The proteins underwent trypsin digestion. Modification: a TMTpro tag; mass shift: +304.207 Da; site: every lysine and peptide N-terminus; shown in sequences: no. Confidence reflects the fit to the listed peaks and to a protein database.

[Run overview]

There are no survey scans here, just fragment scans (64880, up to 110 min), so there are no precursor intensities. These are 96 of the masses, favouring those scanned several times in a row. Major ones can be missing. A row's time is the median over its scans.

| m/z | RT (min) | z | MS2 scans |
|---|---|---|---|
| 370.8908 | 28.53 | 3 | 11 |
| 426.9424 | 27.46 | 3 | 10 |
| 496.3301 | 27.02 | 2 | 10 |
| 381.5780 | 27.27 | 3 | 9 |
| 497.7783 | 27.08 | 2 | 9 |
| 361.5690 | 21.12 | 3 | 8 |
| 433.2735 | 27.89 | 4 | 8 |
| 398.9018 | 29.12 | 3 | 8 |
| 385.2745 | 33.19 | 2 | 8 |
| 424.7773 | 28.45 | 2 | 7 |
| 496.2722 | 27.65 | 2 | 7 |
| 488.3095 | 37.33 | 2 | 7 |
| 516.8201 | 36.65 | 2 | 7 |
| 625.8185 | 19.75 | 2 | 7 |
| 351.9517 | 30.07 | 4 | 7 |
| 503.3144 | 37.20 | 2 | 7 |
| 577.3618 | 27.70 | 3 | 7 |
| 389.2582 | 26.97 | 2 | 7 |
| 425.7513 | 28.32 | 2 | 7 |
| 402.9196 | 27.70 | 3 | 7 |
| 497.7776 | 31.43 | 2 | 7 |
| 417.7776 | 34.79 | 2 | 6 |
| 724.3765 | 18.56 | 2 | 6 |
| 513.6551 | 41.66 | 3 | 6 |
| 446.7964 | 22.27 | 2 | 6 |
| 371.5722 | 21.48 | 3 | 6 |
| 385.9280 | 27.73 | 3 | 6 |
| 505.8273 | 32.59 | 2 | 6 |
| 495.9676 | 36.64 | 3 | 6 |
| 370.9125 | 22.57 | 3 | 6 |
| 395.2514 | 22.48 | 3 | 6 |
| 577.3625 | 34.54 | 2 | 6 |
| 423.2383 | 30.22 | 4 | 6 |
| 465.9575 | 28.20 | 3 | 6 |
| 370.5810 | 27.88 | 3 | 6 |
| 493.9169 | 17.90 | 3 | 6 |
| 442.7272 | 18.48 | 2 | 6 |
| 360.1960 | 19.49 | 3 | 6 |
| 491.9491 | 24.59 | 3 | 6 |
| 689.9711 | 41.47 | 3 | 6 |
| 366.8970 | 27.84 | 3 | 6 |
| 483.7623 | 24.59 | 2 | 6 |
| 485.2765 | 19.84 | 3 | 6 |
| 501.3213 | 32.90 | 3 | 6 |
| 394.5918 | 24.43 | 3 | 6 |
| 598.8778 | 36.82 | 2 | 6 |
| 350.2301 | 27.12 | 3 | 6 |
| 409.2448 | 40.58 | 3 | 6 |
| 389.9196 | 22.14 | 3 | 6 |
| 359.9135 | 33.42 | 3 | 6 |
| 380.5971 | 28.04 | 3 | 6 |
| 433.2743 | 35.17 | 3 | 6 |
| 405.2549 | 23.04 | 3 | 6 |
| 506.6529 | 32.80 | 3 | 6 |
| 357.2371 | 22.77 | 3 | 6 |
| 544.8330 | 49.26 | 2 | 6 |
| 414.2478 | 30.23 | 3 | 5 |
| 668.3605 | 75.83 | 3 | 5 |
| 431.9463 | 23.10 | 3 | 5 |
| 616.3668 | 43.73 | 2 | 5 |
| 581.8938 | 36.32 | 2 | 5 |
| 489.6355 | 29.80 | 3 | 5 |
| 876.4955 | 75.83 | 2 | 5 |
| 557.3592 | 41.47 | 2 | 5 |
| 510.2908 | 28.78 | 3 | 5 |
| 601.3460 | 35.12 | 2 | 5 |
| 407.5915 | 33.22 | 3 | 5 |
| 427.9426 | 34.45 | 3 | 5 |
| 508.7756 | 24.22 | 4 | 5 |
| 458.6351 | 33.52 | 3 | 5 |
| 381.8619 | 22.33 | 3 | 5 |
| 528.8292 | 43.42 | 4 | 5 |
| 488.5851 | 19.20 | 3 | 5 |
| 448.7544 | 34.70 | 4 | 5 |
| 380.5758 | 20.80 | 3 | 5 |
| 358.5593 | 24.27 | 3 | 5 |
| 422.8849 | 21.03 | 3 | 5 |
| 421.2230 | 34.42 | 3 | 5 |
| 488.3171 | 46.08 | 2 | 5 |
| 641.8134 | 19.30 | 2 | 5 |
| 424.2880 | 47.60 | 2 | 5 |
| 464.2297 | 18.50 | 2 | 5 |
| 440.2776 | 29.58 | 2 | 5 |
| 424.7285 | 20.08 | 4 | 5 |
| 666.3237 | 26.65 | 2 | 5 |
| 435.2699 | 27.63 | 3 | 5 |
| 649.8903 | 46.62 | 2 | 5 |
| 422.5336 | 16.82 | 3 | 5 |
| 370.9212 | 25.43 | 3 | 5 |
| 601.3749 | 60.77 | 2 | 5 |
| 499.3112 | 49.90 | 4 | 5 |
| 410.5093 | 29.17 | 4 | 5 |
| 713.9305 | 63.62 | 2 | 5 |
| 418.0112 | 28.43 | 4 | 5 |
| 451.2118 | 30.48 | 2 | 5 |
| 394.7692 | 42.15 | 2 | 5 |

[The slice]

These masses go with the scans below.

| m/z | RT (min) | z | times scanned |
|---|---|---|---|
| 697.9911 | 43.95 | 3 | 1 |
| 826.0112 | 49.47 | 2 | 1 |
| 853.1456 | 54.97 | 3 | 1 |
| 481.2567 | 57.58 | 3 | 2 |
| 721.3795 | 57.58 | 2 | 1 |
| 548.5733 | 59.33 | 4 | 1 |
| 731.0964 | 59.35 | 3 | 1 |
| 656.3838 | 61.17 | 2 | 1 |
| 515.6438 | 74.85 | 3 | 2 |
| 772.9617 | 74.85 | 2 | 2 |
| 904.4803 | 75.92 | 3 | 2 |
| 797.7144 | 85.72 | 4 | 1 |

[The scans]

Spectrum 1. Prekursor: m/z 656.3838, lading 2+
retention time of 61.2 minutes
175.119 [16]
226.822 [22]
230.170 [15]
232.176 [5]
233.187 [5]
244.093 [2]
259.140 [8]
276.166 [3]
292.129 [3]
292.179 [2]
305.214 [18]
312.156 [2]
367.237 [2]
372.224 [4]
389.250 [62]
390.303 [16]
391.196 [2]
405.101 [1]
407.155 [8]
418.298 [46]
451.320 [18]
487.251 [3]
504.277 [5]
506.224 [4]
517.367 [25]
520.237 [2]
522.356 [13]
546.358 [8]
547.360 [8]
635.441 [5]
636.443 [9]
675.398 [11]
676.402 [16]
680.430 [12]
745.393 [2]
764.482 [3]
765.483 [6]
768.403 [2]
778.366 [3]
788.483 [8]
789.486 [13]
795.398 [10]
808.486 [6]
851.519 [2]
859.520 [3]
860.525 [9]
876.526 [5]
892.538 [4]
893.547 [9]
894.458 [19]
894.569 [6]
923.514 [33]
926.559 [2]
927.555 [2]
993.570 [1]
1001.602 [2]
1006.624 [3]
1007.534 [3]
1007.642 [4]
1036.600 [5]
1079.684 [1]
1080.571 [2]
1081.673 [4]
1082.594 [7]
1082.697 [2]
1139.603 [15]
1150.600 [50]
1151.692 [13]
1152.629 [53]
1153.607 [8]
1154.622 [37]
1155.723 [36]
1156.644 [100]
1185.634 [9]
Candidates, best first: {"IVYQDLTR": "near certain, 99%"}
Fragment matches: {"y1": 175.119, "y2-NH3": 259.140, "y2": 276.166, "whole tag": 305.214, "y3-NH3": 372.224, "y3": 389.250, "a1": 390.303, "internal VYQ": 391.196, "internal YQD": 407.155, "b1": 418.298, "y4-NH3": 487.251, "y4": 504.277, "internal VYQD": 506.224, "b2": 517.367, "internal YQDL": 520.237, "b3": 680.430, "y6-NH3": 778.366, "y6": 795.398, "b4": 808.486, "y7": 894.458, "b5": 923.514, "b6": 1036.600}

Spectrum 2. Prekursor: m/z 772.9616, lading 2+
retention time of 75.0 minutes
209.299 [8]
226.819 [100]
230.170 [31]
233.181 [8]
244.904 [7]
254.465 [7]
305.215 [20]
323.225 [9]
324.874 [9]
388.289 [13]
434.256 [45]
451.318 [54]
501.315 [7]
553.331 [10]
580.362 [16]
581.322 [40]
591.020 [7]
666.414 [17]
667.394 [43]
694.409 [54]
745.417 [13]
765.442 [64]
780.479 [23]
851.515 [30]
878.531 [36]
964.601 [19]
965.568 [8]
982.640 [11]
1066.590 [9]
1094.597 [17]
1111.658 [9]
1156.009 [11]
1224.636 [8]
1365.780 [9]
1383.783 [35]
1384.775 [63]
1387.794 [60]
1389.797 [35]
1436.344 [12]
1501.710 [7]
Candidates, best first: {"EFLALSEK": "near certain, 99%"}
Fragment matches: {"whole tag": 305.215, "b1": 434.256, "y1": 451.318, "a2": 553.331, "y2": 580.362, "b2": 581.322, "a3": 666.414, "y3": 667.394, "b3": 694.409, "b4": 765.442, "y4": 780.479, "y5": 851.515, "b5": 878.531, "y6": 964.601, "b6": 965.568, "b7": 1094.597, "y7": 1111.658}

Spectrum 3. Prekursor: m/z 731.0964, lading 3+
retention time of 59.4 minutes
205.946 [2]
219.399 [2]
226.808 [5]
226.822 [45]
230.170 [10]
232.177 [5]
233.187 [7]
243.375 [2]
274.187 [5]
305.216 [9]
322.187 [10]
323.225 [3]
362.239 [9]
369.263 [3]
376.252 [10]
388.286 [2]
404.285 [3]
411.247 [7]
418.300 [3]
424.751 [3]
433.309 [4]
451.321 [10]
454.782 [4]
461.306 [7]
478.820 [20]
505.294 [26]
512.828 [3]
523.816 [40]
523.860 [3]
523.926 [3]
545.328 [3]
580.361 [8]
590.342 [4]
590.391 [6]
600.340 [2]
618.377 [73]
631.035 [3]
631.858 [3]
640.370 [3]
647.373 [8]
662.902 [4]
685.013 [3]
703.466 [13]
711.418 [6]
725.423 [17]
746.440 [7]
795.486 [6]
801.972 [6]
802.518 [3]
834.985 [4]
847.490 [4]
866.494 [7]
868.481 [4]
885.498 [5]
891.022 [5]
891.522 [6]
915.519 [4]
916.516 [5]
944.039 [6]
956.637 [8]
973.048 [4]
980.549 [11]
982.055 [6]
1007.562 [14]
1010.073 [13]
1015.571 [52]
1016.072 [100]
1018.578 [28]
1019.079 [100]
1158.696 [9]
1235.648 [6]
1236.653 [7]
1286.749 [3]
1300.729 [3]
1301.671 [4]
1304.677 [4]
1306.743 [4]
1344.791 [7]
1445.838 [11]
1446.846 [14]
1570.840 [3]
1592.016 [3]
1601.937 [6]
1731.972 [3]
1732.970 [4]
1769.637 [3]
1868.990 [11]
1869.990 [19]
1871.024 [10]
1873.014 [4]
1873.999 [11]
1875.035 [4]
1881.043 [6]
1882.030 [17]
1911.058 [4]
Candidates, best first: {"GVEGVTSVSDKLHVR": "near certain, 99%"}
Fragment matches: {"y2": 274.187, "whole tag": 305.216, "b1": 362.239, "y3": 411.247, "a2": 433.309, "b2": 461.306, "y5^2": 478.820, "b3": 590.342, "b4": 647.373, "parent-NH3^3": 725.423, "b5": 746.440, "b6": 847.490, "b12^2": 891.022, "b12^2+i": 891.522, "y14^2": 915.519, "b7-H2O": 916.516, "y5": 956.637, "b8-H2O": 1015.571, "y7": 1158.696, "b10": 1235.648, "b10+i": 1236.653, "y9": 1344.791, "y10": 1445.838, "y10+i": 1446.846, "y12": 1601.937}

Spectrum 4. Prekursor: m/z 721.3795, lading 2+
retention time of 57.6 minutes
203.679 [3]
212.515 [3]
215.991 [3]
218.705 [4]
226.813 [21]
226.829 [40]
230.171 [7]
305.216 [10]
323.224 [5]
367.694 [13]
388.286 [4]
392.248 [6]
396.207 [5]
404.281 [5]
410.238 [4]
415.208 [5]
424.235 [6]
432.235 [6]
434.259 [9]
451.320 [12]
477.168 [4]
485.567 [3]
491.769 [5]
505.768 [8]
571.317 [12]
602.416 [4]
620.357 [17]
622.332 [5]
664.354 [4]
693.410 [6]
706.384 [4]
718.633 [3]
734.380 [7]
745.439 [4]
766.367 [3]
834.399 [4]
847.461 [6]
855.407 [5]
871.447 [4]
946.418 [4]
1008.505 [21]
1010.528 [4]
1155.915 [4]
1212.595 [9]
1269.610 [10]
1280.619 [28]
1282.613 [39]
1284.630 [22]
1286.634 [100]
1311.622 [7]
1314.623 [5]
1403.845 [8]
Candidates, best first: {"EHYLYWAR": "near certain, 98%"}
Fragment matches: {"whole tag": 305.216, "y3-NH3": 415.208, "b4^2": 424.235, "y3": 432.235, "b1": 434.259, "b5^2": 505.768, "b2": 571.317, "a3": 706.384, "b3": 734.380, "b4": 847.461, "y6": 871.447, "y7": 1008.505, "b5": 1010.528}

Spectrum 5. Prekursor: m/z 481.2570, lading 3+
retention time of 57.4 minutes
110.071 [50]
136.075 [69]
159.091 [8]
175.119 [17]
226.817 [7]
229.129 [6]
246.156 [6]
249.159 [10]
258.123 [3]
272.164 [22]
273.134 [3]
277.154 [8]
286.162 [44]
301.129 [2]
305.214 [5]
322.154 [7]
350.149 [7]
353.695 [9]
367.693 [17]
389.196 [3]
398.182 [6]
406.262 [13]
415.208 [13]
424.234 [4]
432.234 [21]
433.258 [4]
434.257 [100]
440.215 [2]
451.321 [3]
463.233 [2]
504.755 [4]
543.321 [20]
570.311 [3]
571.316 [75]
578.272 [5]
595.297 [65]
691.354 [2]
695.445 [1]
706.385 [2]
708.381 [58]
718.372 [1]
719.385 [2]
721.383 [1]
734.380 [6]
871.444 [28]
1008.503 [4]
The same neutral mass as scan 4, at another charge and at about the same time. Recurring here: scan 4's b1, b2, b3, b4^2, y3, y6 and y7.
Candidates, best first: {"EHYLYWAR": "near certain, 99%"}
Fragment matches: {"immonium H": 110.071, "immonium Y": 136.075, "immonium W": 159.091, "y1": 175.119, "y2-NH3": 229.129, "y2": 246.156, "internal WA": 258.123, "internal HY-CO": 273.134, "b2-H2O^2": 277.154, "b2^2": 286.162, "internal HY": 301.129, "whole tag": 305.214, "internal YW-CO": 322.154, "internal YW": 350.149, "b3^2": 367.693, "a1": 406.262, "y3-NH3": 415.208, "b4^2": 424.234, "y3": 432.234, "b1": 434.257, "internal YLY": 440.215, "internal LYW": 463.233, "y7^2": 504.755, "a2": 543.321, "b2": 571.316, "y4-NH3": 578.272, "y4": 595.297, "y5-NH3": 691.354, "a3": 706.385, "y5": 708.381, "parent^2": 721.383, "b3": 734.380, "y6": 871.444, "y7": 1008.503}

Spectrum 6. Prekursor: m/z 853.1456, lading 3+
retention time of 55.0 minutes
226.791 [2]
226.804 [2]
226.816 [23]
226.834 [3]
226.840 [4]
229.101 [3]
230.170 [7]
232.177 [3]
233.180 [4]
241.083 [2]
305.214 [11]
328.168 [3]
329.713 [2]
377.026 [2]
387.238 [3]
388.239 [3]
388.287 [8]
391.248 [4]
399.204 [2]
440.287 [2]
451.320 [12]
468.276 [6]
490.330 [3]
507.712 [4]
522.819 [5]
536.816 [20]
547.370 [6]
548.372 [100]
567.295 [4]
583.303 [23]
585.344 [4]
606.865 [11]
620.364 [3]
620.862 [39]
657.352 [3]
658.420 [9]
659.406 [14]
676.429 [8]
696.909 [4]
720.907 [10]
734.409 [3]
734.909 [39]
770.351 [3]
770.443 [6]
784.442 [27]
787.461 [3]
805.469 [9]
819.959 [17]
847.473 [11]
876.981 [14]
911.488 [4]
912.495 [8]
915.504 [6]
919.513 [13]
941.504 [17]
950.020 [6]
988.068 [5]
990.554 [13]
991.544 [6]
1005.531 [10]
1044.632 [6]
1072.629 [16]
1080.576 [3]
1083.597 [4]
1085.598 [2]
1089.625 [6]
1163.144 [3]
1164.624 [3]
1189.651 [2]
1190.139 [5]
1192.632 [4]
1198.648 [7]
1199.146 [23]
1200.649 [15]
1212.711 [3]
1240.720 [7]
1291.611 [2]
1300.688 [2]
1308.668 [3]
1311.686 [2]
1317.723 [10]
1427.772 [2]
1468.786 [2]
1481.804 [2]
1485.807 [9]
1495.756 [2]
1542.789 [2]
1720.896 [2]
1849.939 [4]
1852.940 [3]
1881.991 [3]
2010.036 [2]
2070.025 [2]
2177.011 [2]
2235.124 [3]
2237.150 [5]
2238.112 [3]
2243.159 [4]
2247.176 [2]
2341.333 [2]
Candidates, best first: {"YDGKPAPMVANEQPK": "near certain, 99%"}
Fragment matches: {"internal PM": 229.101, "whole tag": 305.214, "internal PMV": 328.168, "internal APMV": 399.204, "a1": 440.287, "y1": 451.320, "b1": 468.276, "internal GK": 490.330, "b4^2": 536.816, "y2": 548.372, "internal PAPMVA": 567.295, "b2": 583.303, "b5^2": 585.344, "b6^2": 620.862, "y3-H2O": 658.420, "y3-NH3": 659.406, "y3": 676.429, "b8^2": 734.909, "b9^2": 784.442, "y4-H2O": 787.461, "y4": 805.469, "b10^2": 819.959, "parent-NH3^3": 847.473, "b11^2": 876.981, "y5": 919.513, "b12^2": 941.504, "y13^2": 988.068, "y6": 990.554, "b13^2": 1005.531, "a4": 1044.632, "b4": 1072.629, "y7": 1089.625, "b6": 1240.720, "y9-NH3": 1300.688, "y9": 1317.723, "y11": 1485.807, "b12": 1881.991, "b13": 2010.036}

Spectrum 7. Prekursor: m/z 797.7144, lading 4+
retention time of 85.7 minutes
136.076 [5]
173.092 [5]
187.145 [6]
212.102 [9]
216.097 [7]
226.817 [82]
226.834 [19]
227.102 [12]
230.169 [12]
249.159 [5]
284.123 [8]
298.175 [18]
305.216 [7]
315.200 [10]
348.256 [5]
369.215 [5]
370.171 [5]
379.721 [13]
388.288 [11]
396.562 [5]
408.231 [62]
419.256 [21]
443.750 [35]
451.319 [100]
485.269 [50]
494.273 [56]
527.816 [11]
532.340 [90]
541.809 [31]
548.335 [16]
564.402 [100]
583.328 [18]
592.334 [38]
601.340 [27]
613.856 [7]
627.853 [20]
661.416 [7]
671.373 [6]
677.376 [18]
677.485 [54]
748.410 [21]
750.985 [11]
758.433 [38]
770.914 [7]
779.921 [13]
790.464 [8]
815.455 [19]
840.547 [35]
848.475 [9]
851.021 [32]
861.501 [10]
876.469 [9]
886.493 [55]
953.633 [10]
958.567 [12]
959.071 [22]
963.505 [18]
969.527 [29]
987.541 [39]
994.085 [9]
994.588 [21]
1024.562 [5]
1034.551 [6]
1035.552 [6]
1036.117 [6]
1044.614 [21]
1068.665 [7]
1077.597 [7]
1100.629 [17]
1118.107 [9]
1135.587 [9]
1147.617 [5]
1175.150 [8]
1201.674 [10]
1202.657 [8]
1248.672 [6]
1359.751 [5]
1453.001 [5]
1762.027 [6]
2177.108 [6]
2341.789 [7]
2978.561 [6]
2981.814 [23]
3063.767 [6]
Candidates, best first: {"NLPEGATLTASQAEKDLYLLK": "near certain, 99%"}
Fragment matches: {"immonium Y": 136.076, "internal AT": 173.092, "internal SQ": 216.097, "internal PE": 227.102, "internal PEG": 284.123, "whole tag": 305.216, "b1": 419.256, "y1": 451.319, "b2": 532.340, "internal KD": 548.335, "y2": 564.402, "internal KDL": 661.416, "internal EKD": 677.376, "y3": 677.485, "internal AEKD": 748.410, "y7^2": 750.985, "b4": 758.433, "internal EKDL": 790.464, "b5": 815.455, "y4": 840.547, "y9^2": 851.021, "b6": 886.493, "y5": 953.633, "y11^2": 958.567, "y11^2+i": 959.071, "b7-H2O": 969.527, "b7": 987.541, "y12^2": 994.085, "y12^2+i": 994.588, "y13^2": 1044.614, "y6": 1068.665, "b8": 1100.629, "b16^2": 1118.107, "b9": 1201.674, "b11": 1359.751}

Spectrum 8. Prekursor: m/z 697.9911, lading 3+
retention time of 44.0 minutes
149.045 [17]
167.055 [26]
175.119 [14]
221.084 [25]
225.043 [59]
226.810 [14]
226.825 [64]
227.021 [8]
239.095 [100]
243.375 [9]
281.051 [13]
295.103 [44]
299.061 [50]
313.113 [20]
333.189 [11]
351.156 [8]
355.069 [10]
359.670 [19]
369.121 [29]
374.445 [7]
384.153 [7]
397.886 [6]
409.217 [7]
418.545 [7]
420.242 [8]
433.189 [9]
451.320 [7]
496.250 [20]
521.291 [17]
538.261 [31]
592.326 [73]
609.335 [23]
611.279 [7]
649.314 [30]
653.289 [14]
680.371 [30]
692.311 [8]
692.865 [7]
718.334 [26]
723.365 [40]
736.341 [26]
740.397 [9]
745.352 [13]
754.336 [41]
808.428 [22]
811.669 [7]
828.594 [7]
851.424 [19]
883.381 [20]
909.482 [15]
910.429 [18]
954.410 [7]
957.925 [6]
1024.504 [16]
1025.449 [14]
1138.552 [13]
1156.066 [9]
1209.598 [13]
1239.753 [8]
Candidates, best first: {"DNDSM(ox)ANDTQALYSAR": "near certain, 99%"}
Fragment matches: {"y1": 175.119, "y3": 333.189, "b1": 420.242, "y4": 496.250, "y5": 609.335, "b3": 649.314, "y6": 680.371, "parent-NH3^3": 692.311, "b4-H2O": 718.334, "b4": 736.341, "y7": 808.428, "b5": 883.381, "y8": 909.482, "b6": 954.410, "y9": 1024.504, "y10": 1138.552, "y11": 1209.598}

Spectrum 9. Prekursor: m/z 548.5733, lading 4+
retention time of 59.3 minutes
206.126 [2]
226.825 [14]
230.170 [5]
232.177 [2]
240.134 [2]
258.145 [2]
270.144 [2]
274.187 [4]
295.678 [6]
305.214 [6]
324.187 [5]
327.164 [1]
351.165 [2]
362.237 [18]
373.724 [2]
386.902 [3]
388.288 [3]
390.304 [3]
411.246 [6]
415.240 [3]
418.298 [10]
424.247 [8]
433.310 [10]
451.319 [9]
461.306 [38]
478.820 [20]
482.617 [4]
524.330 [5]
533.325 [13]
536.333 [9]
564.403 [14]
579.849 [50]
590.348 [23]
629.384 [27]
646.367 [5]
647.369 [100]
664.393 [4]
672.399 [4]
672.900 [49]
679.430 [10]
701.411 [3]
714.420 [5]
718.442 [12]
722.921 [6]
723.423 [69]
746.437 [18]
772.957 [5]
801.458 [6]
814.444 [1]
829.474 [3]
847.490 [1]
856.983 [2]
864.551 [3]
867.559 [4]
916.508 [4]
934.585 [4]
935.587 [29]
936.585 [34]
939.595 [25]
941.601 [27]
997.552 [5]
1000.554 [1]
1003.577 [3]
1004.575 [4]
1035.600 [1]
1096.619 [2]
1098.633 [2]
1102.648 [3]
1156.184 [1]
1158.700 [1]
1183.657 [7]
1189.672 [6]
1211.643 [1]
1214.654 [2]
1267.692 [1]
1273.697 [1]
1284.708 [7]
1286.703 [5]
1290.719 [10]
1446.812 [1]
Same neutral mass as scan 3, at another charge and at about the same time. The peaks in common include scan 3's b3, b4, b5, b6, y2, y3, y5^2 and y7.
Candidates, best first: {"GVEGVTSVSDKLHVR": "near certain, 99%"}
Fragment matches: {"y3^2": 206.126, "internal GVT-H2O": 240.134, "internal GVT": 258.145, "y2": 274.187, "whole tag": 305.214, "b1": 362.237, "y7^3": 386.902, "y3": 411.246, "a2": 433.310, "b2": 461.306, "y5^2": 478.820, "y10^3": 482.617, "y4": 524.330, "y6^2": 536.333, "y7^2": 579.849, "b3": 590.348, "y8^2": 629.384, "b4": 647.369, "y9^2": 672.900, "y10-H2O^2": 714.420, "a5": 718.442, "y10^2": 723.423, "b5": 746.437, "y11^2": 772.957, "b6-H2O": 829.474, "b6": 847.490, "y13-H2O^2": 856.983, "b7-H2O": 916.508, "y7": 1158.700}

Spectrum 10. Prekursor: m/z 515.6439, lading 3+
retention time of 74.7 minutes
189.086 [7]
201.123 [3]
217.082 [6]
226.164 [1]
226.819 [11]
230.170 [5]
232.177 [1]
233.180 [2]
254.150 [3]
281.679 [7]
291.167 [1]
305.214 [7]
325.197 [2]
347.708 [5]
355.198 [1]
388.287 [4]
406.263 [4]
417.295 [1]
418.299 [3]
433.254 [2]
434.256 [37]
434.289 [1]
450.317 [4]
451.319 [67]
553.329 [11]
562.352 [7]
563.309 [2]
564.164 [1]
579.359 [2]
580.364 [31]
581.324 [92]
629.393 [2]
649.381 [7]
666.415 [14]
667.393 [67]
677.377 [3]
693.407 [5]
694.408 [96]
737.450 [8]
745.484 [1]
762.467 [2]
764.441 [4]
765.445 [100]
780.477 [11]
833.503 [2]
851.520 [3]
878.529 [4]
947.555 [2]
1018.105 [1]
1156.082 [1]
The same neutral mass as scan 2, in a different charge state and at about the same time. Shared peaks include that scan's b3, b4, b5, y1, y2, y3, y4 and y5.
Candidates, best first: {"EFLALSEK": "near certain, 99%"}
Fragment matches: {"internal SE-CO": 189.086, "internal LS": 201.123, "internal SE": 217.082, "y1^2": 226.164, "y2-H2O^2": 281.679, "whole tag": 305.214, "y3-H2O^2": 325.197, "a1": 406.263, "b1": 434.256, "y1-NH3": 434.289, "y1": 451.319, "a2": 553.329, "y2-H2O": 562.352, "b2-H2O": 563.309, "y2": 580.364, "b2": 581.324, "y3-H2O": 649.381, "a3": 666.415, "y3": 667.393, "b3": 694.408, "a4": 737.450, "y4-H2O": 762.467, "b4": 765.445, "y4": 780.477, "y5-H2O": 833.503, "y5": 851.520, "b5": 878.529, "b6-H2O": 947.555}

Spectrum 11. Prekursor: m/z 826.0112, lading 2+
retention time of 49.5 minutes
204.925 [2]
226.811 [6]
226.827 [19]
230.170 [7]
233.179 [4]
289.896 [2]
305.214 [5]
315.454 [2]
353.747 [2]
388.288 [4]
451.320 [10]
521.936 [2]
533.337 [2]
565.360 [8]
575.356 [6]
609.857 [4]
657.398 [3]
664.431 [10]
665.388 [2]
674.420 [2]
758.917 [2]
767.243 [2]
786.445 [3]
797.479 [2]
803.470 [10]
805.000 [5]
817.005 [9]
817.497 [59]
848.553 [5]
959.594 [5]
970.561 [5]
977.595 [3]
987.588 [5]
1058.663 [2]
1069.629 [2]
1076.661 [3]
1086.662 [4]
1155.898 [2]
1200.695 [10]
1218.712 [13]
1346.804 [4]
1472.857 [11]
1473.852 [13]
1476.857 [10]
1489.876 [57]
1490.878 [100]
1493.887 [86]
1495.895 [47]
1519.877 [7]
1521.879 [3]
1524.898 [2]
Candidates, best first: {"NRVEAIVNK": "near certain, 99%"}
Fragment matches: {"whole tag": 305.214, "y1": 451.320, "y2": 565.360, "b2": 575.356, "b3-NH3": 657.398, "y3": 664.431, "b3": 674.420, "b4-NH3": 786.445, "b4": 803.470, "parent-H2O^2": 817.005, "parent-NH3^2": 817.497, "y5": 848.553, "y6-H2O": 959.594, "b6-NH3": 970.561, "y6": 977.595, "b6": 987.588, "y7-H2O": 1058.663, "b7-NH3": 1069.629, "y7": 1076.661, "b7": 1086.662, "b8": 1200.695}

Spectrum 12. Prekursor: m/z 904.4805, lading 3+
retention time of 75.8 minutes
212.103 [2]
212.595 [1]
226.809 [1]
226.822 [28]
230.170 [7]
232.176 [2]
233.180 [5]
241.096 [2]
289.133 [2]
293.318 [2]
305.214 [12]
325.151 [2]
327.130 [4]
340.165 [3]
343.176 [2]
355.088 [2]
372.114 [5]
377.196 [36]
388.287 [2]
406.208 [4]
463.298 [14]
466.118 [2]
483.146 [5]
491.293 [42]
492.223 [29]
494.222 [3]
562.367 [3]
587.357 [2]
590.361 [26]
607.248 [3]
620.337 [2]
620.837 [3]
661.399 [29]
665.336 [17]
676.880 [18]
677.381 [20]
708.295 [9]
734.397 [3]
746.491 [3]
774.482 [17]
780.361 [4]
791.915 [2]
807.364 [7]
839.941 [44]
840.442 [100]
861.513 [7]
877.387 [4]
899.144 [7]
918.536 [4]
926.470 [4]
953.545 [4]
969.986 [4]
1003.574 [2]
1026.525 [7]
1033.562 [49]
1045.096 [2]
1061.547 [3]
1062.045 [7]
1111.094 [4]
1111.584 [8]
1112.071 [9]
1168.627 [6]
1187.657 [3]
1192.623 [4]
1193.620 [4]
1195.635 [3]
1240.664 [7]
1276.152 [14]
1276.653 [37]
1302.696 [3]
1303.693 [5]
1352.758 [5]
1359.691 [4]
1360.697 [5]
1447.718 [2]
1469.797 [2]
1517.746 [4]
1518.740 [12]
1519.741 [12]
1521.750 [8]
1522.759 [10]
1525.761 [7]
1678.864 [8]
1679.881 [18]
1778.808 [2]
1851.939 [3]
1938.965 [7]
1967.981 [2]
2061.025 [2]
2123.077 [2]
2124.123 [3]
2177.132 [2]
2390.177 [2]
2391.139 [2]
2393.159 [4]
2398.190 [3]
Candidates, best first: {"WVALSGDPNDIKVTDDAMR": "near certain, 99%"}
Fragment matches: {"internal PN": 212.103, "y2-NH3": 289.133, "whole tag": 305.214, "internal DPN": 327.130, "y3": 377.196, "a1": 463.298, "b1": 491.293, "y4": 492.223, "a2": 562.367, "b2": 590.361, "y5": 607.248, "y8^2": 620.337, "y8^2+i": 620.837, "b3": 661.399, "y9^2": 676.880, "y9^2+i": 677.381, "y6": 708.295, "y10^2": 734.397, "a4": 746.491, "b4": 774.482, "y7": 807.364, "y12^2": 839.941, "b5": 861.513, "b6": 918.536, "b7": 1033.562, "y17^2": 1061.547, "y17^2+i": 1062.045, "y9": 1352.758, "b10": 1359.691, "b10+i": 1360.697, "y12": 1678.864}

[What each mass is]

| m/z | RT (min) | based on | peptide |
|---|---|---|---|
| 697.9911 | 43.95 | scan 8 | DNDSM(ox)ANDTQALYSAR |
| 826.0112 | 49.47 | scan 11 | NRVEAIVNK |
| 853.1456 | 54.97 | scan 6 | YDGKPAPMVANEQPK |
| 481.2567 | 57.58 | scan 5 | EHYLYWAR |
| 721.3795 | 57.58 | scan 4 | EHYLYWAR |
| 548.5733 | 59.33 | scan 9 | GVEGVTSVSDKLHVR |
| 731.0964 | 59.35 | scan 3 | GVEGVTSVSDKLHVR |
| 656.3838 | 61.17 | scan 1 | IVYQDLTR |
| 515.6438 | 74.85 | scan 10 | EFLALSEK |
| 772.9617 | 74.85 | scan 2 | EFLALSEK |
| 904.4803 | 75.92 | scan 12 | WVALSGDPNDIKVTDDAMR |
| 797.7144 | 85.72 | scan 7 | NLPEGATLTASQAEKDLYLLK |